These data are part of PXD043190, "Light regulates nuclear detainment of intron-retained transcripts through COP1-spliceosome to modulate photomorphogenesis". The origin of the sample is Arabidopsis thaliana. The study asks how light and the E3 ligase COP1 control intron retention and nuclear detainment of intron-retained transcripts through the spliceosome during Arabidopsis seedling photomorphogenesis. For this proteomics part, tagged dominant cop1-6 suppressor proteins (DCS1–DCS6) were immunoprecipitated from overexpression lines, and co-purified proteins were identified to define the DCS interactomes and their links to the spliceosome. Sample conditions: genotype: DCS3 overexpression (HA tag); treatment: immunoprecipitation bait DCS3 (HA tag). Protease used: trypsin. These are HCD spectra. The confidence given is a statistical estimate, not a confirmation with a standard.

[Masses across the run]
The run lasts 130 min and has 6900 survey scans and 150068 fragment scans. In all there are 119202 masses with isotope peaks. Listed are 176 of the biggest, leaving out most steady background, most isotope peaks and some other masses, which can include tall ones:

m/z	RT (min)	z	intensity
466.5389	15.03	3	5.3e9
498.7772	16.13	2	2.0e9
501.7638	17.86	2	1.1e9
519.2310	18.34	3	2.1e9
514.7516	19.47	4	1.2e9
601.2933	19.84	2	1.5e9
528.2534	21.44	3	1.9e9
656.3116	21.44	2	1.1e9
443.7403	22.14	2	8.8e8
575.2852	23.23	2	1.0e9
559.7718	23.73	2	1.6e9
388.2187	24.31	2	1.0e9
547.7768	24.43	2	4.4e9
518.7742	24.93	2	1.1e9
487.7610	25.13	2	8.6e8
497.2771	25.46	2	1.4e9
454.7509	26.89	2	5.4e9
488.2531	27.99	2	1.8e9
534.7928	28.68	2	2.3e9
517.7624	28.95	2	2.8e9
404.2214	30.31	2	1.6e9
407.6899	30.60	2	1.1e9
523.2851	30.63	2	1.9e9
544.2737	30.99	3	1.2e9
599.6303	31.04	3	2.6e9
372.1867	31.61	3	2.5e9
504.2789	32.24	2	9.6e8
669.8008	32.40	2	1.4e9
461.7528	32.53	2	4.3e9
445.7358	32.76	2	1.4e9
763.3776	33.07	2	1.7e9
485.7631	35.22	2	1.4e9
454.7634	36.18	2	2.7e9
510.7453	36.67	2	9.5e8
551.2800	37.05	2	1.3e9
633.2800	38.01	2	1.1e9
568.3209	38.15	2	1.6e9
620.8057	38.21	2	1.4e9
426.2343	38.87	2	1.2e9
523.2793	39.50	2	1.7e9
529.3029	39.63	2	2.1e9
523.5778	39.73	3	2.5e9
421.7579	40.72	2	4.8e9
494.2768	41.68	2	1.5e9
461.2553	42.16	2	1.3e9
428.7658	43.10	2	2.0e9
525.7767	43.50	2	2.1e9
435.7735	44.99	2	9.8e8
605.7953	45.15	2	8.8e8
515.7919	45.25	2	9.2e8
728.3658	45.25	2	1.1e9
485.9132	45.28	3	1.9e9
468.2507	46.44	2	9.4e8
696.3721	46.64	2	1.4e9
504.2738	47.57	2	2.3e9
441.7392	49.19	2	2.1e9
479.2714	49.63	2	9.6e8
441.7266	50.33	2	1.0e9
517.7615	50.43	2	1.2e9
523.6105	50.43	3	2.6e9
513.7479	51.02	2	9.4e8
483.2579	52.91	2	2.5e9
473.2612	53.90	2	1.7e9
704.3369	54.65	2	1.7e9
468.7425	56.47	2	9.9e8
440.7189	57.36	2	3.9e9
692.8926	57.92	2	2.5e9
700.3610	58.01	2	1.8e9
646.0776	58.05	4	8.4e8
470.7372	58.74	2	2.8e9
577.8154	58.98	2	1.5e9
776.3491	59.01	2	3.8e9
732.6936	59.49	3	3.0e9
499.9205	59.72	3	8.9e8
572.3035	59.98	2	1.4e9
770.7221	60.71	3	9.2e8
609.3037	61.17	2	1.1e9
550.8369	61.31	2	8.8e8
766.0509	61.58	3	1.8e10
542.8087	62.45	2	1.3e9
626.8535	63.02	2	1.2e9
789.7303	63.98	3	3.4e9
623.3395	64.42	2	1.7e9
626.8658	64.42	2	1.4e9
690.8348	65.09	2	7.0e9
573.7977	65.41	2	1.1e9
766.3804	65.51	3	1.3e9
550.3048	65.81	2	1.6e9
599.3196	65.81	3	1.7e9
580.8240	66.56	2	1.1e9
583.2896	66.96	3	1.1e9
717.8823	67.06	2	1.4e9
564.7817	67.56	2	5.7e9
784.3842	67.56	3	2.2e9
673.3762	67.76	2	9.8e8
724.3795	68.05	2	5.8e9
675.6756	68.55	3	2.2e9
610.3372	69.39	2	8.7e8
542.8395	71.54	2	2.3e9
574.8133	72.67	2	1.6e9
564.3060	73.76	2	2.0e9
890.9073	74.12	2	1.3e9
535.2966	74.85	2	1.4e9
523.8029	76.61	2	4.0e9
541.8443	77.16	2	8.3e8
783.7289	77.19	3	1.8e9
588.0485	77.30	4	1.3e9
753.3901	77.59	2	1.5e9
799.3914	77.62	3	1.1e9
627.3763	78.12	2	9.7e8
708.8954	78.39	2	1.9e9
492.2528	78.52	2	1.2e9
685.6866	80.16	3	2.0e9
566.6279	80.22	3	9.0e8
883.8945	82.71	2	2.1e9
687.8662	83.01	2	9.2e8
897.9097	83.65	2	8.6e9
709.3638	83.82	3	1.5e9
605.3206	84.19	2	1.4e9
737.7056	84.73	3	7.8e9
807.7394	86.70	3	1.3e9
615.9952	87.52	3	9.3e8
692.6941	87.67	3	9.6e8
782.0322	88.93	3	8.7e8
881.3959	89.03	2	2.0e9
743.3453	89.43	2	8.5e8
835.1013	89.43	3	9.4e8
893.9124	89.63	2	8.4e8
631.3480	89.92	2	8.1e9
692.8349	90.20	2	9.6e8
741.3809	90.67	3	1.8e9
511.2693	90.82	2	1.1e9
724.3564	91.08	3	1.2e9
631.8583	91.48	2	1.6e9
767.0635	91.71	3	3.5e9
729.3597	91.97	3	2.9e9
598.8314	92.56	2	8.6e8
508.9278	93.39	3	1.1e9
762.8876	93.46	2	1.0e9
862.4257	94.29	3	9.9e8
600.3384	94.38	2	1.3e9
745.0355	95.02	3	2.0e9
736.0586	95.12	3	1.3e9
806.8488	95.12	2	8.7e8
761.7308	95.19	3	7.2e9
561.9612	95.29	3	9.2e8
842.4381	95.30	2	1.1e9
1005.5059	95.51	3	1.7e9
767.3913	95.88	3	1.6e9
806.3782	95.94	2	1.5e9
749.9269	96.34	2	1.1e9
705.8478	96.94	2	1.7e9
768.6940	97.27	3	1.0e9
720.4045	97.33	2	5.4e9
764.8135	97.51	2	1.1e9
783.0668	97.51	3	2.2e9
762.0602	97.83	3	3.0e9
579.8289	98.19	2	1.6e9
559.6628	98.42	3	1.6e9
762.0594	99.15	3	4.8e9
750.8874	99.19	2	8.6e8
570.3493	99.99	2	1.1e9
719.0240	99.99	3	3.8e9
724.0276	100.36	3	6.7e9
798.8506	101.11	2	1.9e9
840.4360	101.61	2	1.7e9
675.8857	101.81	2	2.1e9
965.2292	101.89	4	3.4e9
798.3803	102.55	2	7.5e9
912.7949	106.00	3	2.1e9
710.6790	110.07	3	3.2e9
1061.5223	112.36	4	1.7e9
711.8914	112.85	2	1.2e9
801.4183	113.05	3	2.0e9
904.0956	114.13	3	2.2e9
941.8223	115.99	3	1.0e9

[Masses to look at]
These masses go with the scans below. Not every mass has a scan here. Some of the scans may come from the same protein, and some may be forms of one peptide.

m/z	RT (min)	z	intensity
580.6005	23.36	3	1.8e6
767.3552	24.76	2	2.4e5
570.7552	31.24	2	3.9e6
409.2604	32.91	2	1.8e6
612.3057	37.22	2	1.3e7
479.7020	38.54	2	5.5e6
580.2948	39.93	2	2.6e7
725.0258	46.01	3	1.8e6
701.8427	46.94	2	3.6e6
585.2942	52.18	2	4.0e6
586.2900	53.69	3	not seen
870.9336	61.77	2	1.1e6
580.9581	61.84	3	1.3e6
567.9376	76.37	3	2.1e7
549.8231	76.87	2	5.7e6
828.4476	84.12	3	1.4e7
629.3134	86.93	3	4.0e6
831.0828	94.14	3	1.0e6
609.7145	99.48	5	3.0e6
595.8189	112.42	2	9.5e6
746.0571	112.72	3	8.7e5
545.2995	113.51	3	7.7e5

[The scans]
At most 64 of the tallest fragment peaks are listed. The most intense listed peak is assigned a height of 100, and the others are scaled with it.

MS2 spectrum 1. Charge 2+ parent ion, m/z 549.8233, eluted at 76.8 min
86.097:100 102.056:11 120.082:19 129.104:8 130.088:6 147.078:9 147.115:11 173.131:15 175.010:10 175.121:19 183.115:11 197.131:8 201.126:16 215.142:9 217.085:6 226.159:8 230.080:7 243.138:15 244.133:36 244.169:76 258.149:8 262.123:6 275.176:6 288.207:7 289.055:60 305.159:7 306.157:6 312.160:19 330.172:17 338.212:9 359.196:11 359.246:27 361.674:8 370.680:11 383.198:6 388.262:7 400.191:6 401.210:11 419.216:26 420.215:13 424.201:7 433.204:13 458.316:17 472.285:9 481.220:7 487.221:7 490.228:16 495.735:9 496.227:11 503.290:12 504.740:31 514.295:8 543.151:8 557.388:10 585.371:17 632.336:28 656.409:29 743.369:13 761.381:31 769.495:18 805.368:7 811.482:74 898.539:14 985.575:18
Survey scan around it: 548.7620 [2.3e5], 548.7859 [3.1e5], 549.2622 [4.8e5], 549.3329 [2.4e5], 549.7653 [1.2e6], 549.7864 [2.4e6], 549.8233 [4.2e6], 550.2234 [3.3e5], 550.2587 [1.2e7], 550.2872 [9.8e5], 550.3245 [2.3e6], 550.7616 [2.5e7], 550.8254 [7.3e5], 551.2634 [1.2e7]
Proposed peptide: LSELALIDPK
How sure: 99%
Protein: BZIP domain-containing protein (At1g06070, A0A178WMD0)
Peak identities: immonium L/I (86.097), y2 (244.169), y6 (656.409), b3-H2O (312.160), y9 (985.575), y7 (769.495), y5 (585.371), b3 (330.172), b2 (201.126), a2 (173.131), y8 (898.539), y1 (147.115), b2-H2O (183.115), y3 (359.196), int(SELA) (401.210), immonium E (102.056), y4 (472.285), y2-H2O (226.159), y1-H2O (129.104), b5 (514.295), y1-NH3 (130.088)

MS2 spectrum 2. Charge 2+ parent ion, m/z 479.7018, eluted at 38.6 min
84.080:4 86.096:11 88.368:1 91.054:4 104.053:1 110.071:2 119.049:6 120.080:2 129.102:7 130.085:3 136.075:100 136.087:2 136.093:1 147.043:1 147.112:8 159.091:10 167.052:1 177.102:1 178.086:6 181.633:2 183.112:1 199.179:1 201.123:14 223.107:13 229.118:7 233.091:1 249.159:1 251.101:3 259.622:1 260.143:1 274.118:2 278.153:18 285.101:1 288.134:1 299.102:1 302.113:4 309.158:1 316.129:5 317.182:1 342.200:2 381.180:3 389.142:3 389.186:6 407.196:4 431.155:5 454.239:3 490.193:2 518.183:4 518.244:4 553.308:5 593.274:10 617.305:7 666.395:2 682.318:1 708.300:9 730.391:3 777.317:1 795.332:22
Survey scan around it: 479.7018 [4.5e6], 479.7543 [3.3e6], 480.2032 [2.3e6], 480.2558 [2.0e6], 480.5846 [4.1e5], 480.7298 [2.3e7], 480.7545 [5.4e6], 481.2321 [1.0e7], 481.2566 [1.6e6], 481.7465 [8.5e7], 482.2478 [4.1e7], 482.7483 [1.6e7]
Proposed peptide: YSDWEMK
How sure: 99%
Protein: Proline--tRNA ligase, cytoplasmic (At3g62120, Q9M1R2)
Peak identities: immonium Y (136.075), y6 (795.332), y2 (278.153), a2 (223.107), y4 (593.274), immonium W (159.091), y5 (708.300), y1 (147.112), y1-H2O (129.102), y3-H2O (389.186), int(WE) (316.129), int(DWE) (431.155), int(SDWE) (518.183), y3 (407.196), int(DW) (302.113), immonium K-NH3 (84.080), y1-NH3 (130.085), b2 (251.101), int(SDW) (389.142), int(DW-CO) (274.118), y2-H2O (260.143), y6-H2O (777.317), immonium M (104.053), b2-H2O (233.091), y4-H2O^2 (288.134)

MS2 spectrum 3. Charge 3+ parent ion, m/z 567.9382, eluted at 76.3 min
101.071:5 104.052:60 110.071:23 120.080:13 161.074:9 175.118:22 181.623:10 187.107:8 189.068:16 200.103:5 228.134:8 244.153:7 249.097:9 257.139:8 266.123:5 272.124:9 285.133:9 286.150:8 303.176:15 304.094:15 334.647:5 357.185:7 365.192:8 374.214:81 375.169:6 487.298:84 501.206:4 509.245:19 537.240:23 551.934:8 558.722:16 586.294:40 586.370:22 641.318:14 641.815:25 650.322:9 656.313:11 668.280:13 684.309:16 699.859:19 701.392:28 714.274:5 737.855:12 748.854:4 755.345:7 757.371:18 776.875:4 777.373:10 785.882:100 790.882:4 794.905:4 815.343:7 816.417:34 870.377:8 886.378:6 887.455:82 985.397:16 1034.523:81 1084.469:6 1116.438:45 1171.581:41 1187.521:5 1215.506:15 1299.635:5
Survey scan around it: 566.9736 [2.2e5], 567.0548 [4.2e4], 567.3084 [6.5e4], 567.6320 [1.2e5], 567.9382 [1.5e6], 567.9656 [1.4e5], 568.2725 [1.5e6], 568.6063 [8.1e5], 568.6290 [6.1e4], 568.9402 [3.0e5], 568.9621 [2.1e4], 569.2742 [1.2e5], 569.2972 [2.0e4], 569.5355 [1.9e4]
Proposed peptide: none found

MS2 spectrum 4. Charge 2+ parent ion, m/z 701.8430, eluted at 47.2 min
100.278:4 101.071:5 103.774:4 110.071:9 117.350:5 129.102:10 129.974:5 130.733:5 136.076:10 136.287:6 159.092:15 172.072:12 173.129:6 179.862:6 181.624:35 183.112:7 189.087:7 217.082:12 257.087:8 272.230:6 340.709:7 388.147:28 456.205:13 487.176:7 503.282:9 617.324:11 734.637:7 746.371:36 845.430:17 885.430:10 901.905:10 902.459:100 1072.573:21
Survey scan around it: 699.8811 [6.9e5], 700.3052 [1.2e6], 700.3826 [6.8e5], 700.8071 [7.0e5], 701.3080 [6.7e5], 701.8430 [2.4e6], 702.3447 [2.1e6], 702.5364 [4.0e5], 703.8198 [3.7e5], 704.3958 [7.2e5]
Proposed peptide: DTNGLGVENNELK
How sure: 99%
Protein: BZIP domain-containing protein (At1g06070, A0A178WMD0)
Peak identities: y8 (902.459), y6 (746.371), b4 (388.147), y10 (1072.573), y7 (845.430), b2 (217.082), int(NG) (172.072), y5 (617.324), y1-H2O (129.102), y8-NH3 (885.430), y4 (503.282), a2 (189.087), int(ENNE) (487.176)

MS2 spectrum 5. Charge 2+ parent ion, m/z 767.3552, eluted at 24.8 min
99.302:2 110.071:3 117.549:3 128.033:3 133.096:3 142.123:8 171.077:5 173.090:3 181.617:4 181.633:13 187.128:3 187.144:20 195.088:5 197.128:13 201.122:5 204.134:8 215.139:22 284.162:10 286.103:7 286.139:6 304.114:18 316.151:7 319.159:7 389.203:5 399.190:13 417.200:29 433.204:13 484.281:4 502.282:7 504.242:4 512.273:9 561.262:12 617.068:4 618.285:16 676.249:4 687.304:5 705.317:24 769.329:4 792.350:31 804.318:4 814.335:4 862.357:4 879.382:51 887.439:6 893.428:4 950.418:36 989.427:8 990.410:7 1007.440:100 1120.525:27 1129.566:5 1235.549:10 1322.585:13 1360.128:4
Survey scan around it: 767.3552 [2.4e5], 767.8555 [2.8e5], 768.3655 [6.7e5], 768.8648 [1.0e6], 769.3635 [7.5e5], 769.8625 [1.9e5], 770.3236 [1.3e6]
Proposed peptide: unknown

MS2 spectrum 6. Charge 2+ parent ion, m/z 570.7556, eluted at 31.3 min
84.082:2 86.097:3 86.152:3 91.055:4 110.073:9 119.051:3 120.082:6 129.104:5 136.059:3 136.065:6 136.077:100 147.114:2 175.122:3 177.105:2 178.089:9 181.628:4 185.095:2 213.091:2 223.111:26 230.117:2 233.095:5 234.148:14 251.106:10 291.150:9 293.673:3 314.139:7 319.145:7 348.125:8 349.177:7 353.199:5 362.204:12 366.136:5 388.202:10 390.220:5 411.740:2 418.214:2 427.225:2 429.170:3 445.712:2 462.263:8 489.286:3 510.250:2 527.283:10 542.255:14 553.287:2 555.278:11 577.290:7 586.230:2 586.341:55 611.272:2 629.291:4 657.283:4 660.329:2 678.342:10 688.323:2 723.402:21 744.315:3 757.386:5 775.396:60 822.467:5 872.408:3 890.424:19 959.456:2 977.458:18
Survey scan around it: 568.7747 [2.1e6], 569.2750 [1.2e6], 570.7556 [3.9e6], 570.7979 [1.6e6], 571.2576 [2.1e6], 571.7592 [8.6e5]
Proposed peptide: YSDPTDLDSK
How sure: 99%
Protein: ER membrane protein complex subunit 10 (At1g65270, A0A654EWV8)
Peak identities: immonium Y (136.077), y7 (775.396), a2 (223.111), y8 (890.424), y9 (977.458), y2 (234.148), int(PTDLD) (542.255), y7^2 (388.202), y6 (678.342), b2 (251.106), b3-H2O (348.125), y4 (462.263), y5 (577.290), int(DPT) (314.139), y3 (349.177), y7-H2O (757.386), b3 (366.136), y1-H2O (129.104), b2-H2O (233.095), int(PTDLDS) (629.291), int(DPTD) (429.170), immonium L/I (86.097), y8-H2O (872.408), y6-H2O (660.329), int(DP-CO) (185.095), y1 (147.114), immonium K-NH3 (84.082), int(PTDL) (427.225), y9-H2O (959.456), y8^2 (445.712), int(DP) (213.091)

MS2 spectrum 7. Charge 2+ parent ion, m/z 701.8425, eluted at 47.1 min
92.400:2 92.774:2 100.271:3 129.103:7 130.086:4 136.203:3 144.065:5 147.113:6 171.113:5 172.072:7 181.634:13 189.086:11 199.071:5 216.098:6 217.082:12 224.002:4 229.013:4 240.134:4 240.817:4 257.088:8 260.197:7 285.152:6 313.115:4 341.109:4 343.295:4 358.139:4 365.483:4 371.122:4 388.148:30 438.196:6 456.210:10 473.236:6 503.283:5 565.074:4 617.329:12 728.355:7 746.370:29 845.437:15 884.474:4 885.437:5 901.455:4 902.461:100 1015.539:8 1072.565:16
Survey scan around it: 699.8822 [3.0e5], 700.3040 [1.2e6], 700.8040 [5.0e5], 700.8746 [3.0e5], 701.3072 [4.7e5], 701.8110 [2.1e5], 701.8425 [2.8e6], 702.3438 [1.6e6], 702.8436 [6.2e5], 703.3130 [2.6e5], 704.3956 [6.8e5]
The same precursor as scan 4 and at about the same time. The peaks in common include that scan's b2, b4, y4, y5, y6, y7, y8 and y10.
Proposed peptide: DTNGLGVENNELK
How sure: 99%
Protein: BZIP domain-containing protein (At1g06070, A0A178WMD0)
Peak identities: y8 (902.461), b4 (388.148), y6 (746.370), y10 (1072.565), y7 (845.437), y5 (617.329), b2 (217.082), a2 (189.086), y9 (1015.539), y2 (260.197), int(NG) (172.072), y1-H2O (129.103), y6-H2O (728.355), y1 (147.113), int(TN) (216.098), b2-H2O (199.071), y4 (503.283), y8-NH3 (885.437), int(GL) (171.113), b3-H2O (313.115), int(ENN) (358.139), b4-NH3 (371.122), y1-NH3 (130.086)

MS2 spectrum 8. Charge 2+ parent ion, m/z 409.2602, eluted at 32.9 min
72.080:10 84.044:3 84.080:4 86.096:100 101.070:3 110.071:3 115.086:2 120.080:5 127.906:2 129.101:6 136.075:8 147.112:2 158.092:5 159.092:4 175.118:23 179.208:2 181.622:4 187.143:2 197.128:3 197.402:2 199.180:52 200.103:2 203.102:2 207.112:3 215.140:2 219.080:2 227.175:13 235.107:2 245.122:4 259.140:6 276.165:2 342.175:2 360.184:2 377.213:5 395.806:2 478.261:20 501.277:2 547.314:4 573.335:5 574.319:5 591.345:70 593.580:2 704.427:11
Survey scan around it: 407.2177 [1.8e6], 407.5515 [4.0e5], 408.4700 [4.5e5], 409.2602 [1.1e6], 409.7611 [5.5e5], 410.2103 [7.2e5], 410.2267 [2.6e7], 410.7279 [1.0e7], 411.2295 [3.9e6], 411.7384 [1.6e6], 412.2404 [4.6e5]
Proposed peptide: IILTTTR
How sure: 98%
Protein: Peptidyl-prolyl cis-trans isomerase Pin1 (PIN1, Q9SL42)
Peak identities: immonium L/I (86.096), y5 (591.345), a2 (199.180), y1 (175.118), y4 (478.261), b2 (227.175), y6 (704.427), y2-NH3 (259.140), y3 (377.213), y1-NH3 (158.092), y5-H2O (573.335), y5-NH3 (574.319), int(LT-H2O) (197.128), y2 (276.165), y3-NH3 (360.184), int(TT) (203.102), int(LT-CO) (187.143), int(LT) (215.140)

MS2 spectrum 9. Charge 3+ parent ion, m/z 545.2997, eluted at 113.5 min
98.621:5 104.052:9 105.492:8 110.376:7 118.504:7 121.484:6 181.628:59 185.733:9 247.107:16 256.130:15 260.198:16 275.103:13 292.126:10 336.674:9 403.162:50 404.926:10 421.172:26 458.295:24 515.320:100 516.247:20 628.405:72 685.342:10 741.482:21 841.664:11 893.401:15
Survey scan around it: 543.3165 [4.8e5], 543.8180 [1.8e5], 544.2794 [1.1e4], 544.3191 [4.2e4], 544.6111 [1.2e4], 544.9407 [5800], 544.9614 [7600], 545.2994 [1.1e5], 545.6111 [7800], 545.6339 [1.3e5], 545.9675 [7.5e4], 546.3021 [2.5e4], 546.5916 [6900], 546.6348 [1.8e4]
Proposed peptide: EYQIIDMLIGPTLK
How sure: 90%
Protein: Small ribosomal subunit protein uS5x (RPS2C, P49688)
Peak identities: y5 (515.320), y6 (628.405), b3-H2O (403.162), b3 (421.172), y4 (458.295), y7 (741.482), b4-H2O (516.247), y2 (260.198), int(GPT) (256.130), b7 (893.401), b2-H2O (275.103), immonium M (104.052)

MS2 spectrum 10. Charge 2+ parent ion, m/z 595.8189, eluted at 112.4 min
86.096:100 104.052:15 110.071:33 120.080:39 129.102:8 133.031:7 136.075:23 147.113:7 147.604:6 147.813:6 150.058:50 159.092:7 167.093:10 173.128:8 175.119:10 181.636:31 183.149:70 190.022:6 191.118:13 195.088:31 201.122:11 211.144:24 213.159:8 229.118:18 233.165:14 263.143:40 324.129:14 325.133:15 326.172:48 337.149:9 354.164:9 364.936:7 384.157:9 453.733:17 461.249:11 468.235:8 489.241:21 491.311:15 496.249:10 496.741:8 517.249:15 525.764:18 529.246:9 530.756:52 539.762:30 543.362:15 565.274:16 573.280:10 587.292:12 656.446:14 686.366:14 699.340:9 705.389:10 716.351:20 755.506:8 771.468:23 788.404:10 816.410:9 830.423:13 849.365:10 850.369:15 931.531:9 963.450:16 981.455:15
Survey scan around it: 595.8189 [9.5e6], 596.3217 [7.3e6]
Proposed peptide: none found

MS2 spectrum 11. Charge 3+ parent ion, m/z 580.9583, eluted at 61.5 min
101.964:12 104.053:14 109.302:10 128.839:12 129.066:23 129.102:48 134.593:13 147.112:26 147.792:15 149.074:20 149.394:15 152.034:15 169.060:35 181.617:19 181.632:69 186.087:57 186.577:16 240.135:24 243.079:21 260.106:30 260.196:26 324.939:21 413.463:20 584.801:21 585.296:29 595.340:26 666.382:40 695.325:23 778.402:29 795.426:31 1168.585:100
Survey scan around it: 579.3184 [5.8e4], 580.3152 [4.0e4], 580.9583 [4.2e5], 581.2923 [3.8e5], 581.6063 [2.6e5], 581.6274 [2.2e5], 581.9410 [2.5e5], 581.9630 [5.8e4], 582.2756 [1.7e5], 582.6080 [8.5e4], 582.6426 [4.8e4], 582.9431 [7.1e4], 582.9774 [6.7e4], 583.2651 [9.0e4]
Proposed peptide: GQMQKPFEEATYALK
How sure: 99%
Protein: Peptidyl-prolyl cis-trans isomerase Pin1 (PIN1, Q9SL42)
Peak identities: y10 (1168.585), b2 (186.087), y1-H2O (129.102), y6 (666.382), b2-NH3 (169.060), y7 (795.426), int(QM) (260.106), y13^2 (778.402), y2 (260.196), y5 (595.340), y1 (147.112), y10^2 (584.801), immonium M (104.053)

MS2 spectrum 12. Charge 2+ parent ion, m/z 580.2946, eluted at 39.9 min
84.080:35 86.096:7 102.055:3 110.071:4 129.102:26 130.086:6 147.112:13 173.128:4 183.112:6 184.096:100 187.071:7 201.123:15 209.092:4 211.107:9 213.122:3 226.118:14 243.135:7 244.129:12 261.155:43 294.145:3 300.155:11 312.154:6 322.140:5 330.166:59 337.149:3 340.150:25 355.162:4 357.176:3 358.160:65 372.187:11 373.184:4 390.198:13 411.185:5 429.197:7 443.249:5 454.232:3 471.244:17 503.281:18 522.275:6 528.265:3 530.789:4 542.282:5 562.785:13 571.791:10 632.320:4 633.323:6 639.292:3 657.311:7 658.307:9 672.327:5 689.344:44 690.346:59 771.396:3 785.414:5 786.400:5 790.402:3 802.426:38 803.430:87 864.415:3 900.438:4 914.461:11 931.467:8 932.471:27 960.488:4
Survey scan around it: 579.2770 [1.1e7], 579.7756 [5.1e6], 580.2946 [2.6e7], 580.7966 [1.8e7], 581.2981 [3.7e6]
Proposed peptide: IEDLIADENK
How sure: 99%
Protein: Alpha-barbatene synthase (BS, Q4KSH9)
Peak identities: b3 (358.160), a3 (330.166), y6 (689.344), y2 (261.155), y7 (802.426), immonium K-NH3 (84.080), y1-H2O (129.102), b3-H2O (340.150), b4 (471.244), y3 (390.198), y1 (147.112), y2-NH3 (244.129), y3-H2O (372.187), int(IAD) (300.155), int(IADE) (429.197), immonium L/I (86.096), b2 (243.135), int(AD) (187.071), y1-NH3 (130.086), a4 (443.249), y8-NH3 (900.438), immonium E (102.055)

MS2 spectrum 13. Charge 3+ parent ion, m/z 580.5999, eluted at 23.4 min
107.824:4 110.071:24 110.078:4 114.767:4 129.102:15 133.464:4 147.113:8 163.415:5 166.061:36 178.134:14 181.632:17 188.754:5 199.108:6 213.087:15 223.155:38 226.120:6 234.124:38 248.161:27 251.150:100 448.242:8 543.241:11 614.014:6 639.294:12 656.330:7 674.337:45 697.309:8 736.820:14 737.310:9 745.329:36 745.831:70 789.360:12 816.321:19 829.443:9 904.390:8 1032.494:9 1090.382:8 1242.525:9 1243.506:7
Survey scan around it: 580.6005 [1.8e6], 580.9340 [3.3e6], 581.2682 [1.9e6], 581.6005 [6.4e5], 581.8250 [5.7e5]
Proposed peptide: LHPDMNKDDPEAETK
How sure: 99%
Protein: Chaperone protein dnaJ GFA2, mitochondrial (GFA2, Q8GWW8)
Peak identities: b2 (251.150), y6 (674.337), a2 (223.155), y13^2 (745.329), y2 (248.161), immonium H (110.071), y1-H2O (129.102), int(PD) (213.087), y13-NH3^2 (736.820), y11^2 (639.294), y7 (789.360), y9 (1032.494), y1 (147.113), y4 (448.242), y8 (904.390), y6-H2O (656.330)

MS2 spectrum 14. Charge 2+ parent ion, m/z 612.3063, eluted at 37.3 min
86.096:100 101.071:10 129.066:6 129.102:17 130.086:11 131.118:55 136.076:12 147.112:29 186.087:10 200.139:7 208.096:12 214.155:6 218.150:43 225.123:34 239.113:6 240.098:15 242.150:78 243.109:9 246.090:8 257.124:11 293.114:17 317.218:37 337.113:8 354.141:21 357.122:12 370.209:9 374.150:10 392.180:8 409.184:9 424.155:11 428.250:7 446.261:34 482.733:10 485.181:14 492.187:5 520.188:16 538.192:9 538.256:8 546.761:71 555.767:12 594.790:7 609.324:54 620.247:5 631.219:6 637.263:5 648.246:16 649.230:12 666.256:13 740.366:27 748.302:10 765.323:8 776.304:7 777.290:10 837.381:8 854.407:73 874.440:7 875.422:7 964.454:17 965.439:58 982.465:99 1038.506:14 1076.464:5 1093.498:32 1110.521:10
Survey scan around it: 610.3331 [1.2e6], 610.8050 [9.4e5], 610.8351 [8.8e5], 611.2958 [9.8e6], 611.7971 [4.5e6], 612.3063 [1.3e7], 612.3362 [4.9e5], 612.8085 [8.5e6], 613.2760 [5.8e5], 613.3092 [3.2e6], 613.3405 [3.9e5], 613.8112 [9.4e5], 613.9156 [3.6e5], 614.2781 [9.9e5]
Proposed peptide: IQQNMYEVAK
How sure: 99%
Protein: Proline--tRNA ligase, cytoplasmic (At3g62120, Q9M1R2)
Peak identities: immonium L/I (86.096), y8 (982.465), b2 (242.150), y7 (854.407), y9-H2O^2 (546.761), y8-NH3 (965.439), y5 (609.324), y2 (218.150), y3 (317.218), b2-NH3 (225.123), y4 (446.261), y9-NH3 (1093.498), y1 (147.112), y6 (740.366), y8-H2O (964.454), int(YE) (293.114), y1-H2O (129.102), immonium Y (136.076), y9^2 (555.767), y1-NH3 (130.086), int(MYE) (424.155), int(QQ) (257.124), y8-H2O^2 (482.733), immonium Q (101.071), int(QNM) (374.150), y9 (1110.521), b3 (370.209), int(NMYE) (538.192), int(QN) (243.109), int(YEV) (392.180), y7-NH3 (837.381), int(NM) (246.090), y4-H2O (428.250), y2-H2O (200.139), a2 (214.155)

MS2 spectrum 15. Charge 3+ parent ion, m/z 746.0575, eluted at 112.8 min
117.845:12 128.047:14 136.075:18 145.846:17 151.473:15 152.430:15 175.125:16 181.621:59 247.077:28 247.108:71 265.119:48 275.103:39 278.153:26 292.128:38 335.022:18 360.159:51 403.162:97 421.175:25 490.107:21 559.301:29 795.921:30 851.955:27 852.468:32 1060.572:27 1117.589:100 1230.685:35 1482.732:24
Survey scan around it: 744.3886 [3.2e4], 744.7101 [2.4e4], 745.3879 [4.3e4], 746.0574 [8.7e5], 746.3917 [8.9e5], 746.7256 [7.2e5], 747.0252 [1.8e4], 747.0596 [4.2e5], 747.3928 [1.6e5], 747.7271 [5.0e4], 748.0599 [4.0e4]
Compared with scan 9, this peptide measures about 602.27 Da heavier. Shared peaks include that scan's b3. Shifted by that mass: scan 9's y4 to 1060.572 (y9 here), y5 to 1117.589 (y10 here), y6 to 1230.685 (y11 here).
Proposed peptide: EYQIIDMLIGPTLKDEVMK
How sure: 90%
Protein: Small ribosomal subunit protein uS5x (RPS2C, P49688)
Peak identities: y10 (1117.589), b3-H2O (403.162), int(IDM) (360.159), a2 (265.119), b2-H2O (275.103), int(YQ) (292.128), y11 (1230.685), y10^2 (559.301), int(DM) (247.077), y15^2 (851.955), y9 (1060.572), y2 (278.153), b3 (421.175), immonium Y (136.075)

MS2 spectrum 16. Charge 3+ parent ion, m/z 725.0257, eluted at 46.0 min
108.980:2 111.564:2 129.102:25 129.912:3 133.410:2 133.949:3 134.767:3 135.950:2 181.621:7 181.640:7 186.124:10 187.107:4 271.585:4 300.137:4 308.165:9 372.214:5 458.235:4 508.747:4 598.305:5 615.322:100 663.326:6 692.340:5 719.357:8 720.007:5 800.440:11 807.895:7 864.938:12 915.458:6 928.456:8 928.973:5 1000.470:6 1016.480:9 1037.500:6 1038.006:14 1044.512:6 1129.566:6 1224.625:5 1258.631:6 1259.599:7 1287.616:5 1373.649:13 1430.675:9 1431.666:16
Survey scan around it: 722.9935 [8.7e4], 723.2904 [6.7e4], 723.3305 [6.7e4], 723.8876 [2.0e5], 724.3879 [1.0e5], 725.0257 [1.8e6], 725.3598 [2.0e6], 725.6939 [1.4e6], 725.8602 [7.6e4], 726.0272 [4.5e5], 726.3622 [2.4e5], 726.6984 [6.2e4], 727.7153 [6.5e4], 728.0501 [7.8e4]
Proposed peptide: VSMQIGRDEIEDGKPSAANR
How sure: 99%
Protein: E3 ubiquitin-protein ligase UPL3 (UPL3, Q6WWW4)
Peak identities: y6 (615.322), y19^2+i (1038.006), b12 (1373.649), y8 (800.440), int(GK) (186.124), y6^2 (308.165), b13 (1430.675), b9 (1016.480), precursor-NH3^3 (719.357), y17^2 (928.456), y15^2 (807.895), y19^2 (1037.500), y9 (915.458), b11 (1258.631), b10 (1129.566), y10 (1044.512), y13-H2O^2 (692.340), y7^2 (372.214), b6-H2O (598.305), b2 (187.107), b3-H2O (300.137), y9^2 (458.235), b9^2 (508.747)

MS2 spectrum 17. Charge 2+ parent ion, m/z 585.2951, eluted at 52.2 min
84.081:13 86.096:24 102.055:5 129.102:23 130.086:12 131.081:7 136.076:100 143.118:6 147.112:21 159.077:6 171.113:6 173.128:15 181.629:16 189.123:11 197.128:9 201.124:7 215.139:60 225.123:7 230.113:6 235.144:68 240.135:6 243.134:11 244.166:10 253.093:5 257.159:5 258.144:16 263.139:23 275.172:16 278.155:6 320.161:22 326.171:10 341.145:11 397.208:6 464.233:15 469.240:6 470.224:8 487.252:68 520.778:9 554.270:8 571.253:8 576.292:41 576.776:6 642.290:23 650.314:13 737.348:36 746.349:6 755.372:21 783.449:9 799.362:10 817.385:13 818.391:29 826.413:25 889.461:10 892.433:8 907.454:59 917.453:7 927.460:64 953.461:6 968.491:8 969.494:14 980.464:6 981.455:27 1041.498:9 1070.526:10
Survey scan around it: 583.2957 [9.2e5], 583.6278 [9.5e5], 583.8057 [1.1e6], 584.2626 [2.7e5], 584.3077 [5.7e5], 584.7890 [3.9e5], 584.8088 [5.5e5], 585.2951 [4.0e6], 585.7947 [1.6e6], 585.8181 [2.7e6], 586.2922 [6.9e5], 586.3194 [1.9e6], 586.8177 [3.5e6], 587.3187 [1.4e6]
Proposed peptide: VYGISYPDQK
How sure: 99%
Protein: Threonine--tRNA ligase, mitochondrial 1 (THRRS, O04630)
Peak identities: immonium Y (136.076), y4 (487.252), a2 (235.144), y8 (907.454), precursor-H2O^2 (576.292), y6 (737.348), immonium L/I (86.096), y1-H2O (129.102), b2 (263.139), b3 (320.161), y1 (147.112), y2-NH3 (258.144), y2 (275.172), int(IS-CO) (173.128), y5 (650.314), immonium K-NH3 (84.081), y1-NH3 (130.086), int(PDQ) (341.145), y9 (1070.526), y4-NH3 (470.224), int(IS) (201.124), int(GI-CO) (143.118), y4-H2O (469.240), int(GI) (171.113), y2-H2O (257.159)

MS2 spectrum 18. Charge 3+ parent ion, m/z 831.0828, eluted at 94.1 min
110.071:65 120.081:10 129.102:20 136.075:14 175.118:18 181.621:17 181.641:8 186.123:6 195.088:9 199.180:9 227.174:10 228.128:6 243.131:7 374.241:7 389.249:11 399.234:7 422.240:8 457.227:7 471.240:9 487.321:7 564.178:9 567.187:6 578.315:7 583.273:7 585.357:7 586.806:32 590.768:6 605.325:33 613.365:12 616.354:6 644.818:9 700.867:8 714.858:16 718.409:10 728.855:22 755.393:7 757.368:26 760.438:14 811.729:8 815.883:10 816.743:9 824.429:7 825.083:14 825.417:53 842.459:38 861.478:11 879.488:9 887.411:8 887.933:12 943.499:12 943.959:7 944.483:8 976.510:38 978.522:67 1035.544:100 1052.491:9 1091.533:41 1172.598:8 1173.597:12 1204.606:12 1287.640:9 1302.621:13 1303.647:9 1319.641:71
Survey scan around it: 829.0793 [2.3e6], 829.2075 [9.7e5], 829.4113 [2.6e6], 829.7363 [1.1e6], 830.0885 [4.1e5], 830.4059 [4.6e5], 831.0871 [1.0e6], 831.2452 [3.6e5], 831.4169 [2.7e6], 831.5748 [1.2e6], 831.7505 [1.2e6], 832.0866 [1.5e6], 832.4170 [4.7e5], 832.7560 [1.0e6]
Proposed peptide: unknown

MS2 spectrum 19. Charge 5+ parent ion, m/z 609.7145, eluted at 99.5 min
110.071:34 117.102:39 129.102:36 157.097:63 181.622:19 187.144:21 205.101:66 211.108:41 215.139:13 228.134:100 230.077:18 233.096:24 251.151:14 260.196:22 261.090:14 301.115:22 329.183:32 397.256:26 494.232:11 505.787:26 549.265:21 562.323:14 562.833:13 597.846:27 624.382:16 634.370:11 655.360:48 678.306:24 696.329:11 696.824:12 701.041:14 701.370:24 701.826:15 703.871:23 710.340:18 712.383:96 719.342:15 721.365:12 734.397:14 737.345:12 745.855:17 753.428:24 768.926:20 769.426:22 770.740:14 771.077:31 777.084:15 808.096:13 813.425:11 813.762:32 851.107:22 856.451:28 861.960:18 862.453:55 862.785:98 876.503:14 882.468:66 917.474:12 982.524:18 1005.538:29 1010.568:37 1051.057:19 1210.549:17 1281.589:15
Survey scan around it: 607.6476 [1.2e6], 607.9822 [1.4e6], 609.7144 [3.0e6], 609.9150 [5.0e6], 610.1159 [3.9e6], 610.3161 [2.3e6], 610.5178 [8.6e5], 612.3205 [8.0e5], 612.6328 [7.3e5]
Proposed peptide: VQTMEQQVHLQDALNDALKEEVQHLK
How sure: 99%
Protein: BZIP domain-containing protein (At1g06070, A0A178WMD0)
Peak identities: b2 (228.134), y22^3+i (862.785), y12^2 (712.383), y7 (882.468), int(TM-CO) (205.101), y22^3 (862.453), y11^2 (655.360), b2-NH3 (211.108), y8 (1010.568), y1-H2O (129.102), immonium H (110.071), b3 (329.183), y10^2 (597.846), y8^2 (505.787), y3 (397.256), y6 (753.428), y18^3+i (701.370), int(TM) (233.096), y12-NH3^2 (703.871), y2 (260.196), int(NDA) (301.115), y13^2+i (769.426), y13^2 (768.926), y18^2 (1051.057), int(ND) (230.077), y17^2 (982.524), y15^2 (861.960), b12-H2O^2 (710.340), b13-H2O^2 (745.855), y5 (624.382), b12^2 (719.342), int(HL) (251.151), y9^2 (562.323), y18^3 (701.041), int(ME) (261.090), y16-NH3^2 (917.474)

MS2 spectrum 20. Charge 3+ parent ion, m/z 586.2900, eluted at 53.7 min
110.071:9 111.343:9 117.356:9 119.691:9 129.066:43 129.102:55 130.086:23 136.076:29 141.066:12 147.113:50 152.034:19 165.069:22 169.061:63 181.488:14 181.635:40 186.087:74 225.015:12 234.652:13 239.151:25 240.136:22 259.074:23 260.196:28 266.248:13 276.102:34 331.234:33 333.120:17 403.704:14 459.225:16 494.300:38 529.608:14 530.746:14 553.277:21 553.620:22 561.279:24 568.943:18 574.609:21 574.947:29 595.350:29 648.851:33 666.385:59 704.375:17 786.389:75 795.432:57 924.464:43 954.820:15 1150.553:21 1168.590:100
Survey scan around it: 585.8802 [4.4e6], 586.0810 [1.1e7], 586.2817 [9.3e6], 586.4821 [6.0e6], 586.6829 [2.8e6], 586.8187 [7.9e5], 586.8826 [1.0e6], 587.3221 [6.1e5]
Compared with scan 11, this peptide measures about 16.00 Da heavier. Recurring here: scan 11's b2, y1, y2, y5, y6, y7 and y10. Shifted by that mass, divided by the ion's charge: scan 11's y13^2 to 786.389.
Proposed peptide: GQM(ox)QKPFEEATYALK
How sure: 99%
Protein: Peptidyl-prolyl cis-trans isomerase Pin1 (PIN1, Q9SL42)
Peak identities: y10 (1168.590), y13^2 (786.389), b2 (186.087), b2-NH3 (169.061), y6 (666.385), y7 (795.432), y1-H2O (129.102), y1 (147.113), y8 (924.464), y4 (494.300), int(QM(ox)) (276.102), y11^2 (648.851), y3 (331.234), y5 (595.350), immonium Y (136.076), y2 (260.196), y1-NH3 (130.086), y12-NH3^2 (704.375), b3 (333.120)

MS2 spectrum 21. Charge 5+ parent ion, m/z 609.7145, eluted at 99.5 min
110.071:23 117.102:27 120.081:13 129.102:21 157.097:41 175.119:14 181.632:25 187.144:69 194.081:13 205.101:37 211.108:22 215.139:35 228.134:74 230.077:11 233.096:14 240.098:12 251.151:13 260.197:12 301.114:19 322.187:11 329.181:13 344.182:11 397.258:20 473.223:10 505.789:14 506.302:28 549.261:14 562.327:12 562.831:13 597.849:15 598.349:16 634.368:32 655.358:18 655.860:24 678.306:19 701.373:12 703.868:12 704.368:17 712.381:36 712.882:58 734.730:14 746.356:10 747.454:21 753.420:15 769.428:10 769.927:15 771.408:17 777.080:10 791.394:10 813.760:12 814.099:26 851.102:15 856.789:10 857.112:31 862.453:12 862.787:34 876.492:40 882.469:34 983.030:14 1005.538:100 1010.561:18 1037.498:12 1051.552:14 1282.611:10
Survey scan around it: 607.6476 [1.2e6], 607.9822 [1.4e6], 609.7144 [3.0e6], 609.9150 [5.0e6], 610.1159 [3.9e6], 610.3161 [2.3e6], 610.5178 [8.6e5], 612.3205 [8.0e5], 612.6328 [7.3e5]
Same precursor as scan 19 and at about the same time. Shared peaks include that scan's y7, y8, y8^2, y9^2, y10^2, y11^2, y12^2 and y22^3.
Proposed peptide: VQTMEQQVHLQDALNDALKEEVQHLK
How sure: 90%
Protein: BZIP domain-containing protein (At1g06070, A0A178WMD0)
Peak identities: b2 (228.134), y12^2+i (712.882), y12^2 (712.381), y7 (882.469), y22^3+i (862.787), y11^2+i (655.860), immonium H (110.071), b2-NH3 (211.108), y1-H2O (129.102), y3 (397.258), int(NDA) (301.114), y11^2 (655.358), y8 (1010.561), y12-NH3^2+i (704.368), y10^2+i (598.349), y10^2 (597.849), y6 (753.420), y8^2 (505.789), b3 (329.181), y9^2+i (562.831), y9^2 (562.327), y12-NH3^2 (703.868), y22^3 (862.453), y2 (260.197), b13-NH3^2 (746.356)
Apparently also in the isolation window: TLEEIQALFR (2+, m/z 610.34): y1 (175.119), b2 (215.139), y2 (322.187), b3 (344.182), b4 (473.223), y5 (634.368), y6 (747.454), y7 (876.492), y8 (1005.538)

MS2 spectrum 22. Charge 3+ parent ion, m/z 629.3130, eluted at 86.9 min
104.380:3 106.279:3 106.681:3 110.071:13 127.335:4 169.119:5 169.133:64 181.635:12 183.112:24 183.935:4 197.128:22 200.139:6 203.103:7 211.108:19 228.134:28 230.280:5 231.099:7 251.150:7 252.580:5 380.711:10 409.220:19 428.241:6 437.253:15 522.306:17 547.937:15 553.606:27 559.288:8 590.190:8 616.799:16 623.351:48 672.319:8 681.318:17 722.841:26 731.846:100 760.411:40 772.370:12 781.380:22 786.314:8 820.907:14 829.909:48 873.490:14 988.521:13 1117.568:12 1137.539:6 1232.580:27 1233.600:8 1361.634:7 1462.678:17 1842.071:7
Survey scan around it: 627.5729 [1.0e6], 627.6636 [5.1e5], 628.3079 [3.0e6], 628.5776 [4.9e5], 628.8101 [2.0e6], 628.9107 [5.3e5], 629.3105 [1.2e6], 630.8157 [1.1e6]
Proposed peptide: LNPVTEDEDLHTIFSR
How sure: 99%
Protein: Peptidyl-prolyl cis-trans isomerase CYP59 (CYP59, Q6Q151)
Peak identities: y12^2 (731.846), int(PV-CO) (169.133), y14^2 (829.909), y5 (623.351), y6 (760.411), b2 (228.134), y10 (1232.580), y14^3 (553.606), y12-H2O^2 (722.841), y13^2 (781.380), int(PV) (197.128), y3 (409.220), b2-NH3 (211.108), y12 (1462.678), y4 (522.306), y11^2 (681.318), y10^2 (616.799), y7^2 (437.253), y7 (873.490), y14-H2O^2 (820.907), y8 (988.521), immonium H (110.071), y9 (1117.568), y13-H2O^2 (772.370), y6^2 (380.711), y9^2 (559.288), y11-H2O^2 (672.319), int(LH) (251.150), int(TE) (231.099), int(TE-CO) (203.103), y11 (1361.634), a2 (200.139), y7-H2O^2 (428.241)

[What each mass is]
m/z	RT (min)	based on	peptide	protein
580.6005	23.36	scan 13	LHPDMNKDDPEAETK	GFA2
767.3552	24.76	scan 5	unknown	-
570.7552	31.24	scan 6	YSDPTDLDSK	ER membrane protein complex subunit 10 (A0A654EWV8)
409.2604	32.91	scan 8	IILTTTR	PIN1
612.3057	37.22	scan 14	IQQNMYEVAK	At3g62120
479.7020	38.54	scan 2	YSDWEMK	At3g62120
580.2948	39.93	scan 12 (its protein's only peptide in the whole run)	IEDLIADENK	BS (rests on one peptide)
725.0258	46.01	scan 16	VSMQIGRDEIEDGKPSAANR	UPL3
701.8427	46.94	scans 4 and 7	DTNGLGVENNELK	BZIP domain-containing protein (A0A178WMD0)
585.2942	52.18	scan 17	VYGISYPDQK	THRRS
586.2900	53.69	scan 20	GQM(ox)QKPFEEATYALK	PIN1
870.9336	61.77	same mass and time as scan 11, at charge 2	GQMQKPFEEATYALK	PIN1
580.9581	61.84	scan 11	GQMQKPFEEATYALK	PIN1
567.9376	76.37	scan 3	unknown	-
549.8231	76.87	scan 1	LSELALIDPK	BZIP domain-containing protein (A0A178WMD0)
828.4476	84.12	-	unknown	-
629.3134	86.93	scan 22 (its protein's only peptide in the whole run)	LNPVTEDEDLHTIFSR	CYP59 (rests on one peptide)
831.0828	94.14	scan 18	unknown	-
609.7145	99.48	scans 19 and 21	VQTMEQQVHLQDALNDALKEEVQHLK	BZIP domain-containing protein (A0A178WMD0)
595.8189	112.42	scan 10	unknown	-
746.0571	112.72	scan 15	EYQIIDMLIGPTLKDEVMK	RPS2C
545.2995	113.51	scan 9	EYQIIDMLIGPTLK	RPS2C

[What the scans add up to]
- Scans 1, 4, 7, 19 and 21: 3 peptides of BZIP domain-containing protein (At1g06070, A0A178WMD0). These scans cover residues 203-212, 262-274 and 277-302 of its 423 residues.
- Scans 2 and 14: 2 peptides of Proline--tRNA ligase, cytoplasmic (At3g62120, Q9M1R2). These scans cover residues 382-388 and 435-444 of its 530 residues.
- Scans 8, 11 and 20: 2 peptides of Peptidyl-prolyl cis-trans isomerase Pin1 (PIN1, Q9SL42). These scans cover residues 32-38 and 84-98 of its 119 residues.
- Scans 9 and 15: 2 peptides of Small ribosomal subunit protein uS5x (RPS2C, P49688). These scans cover residues 84-102 of its 285 residues.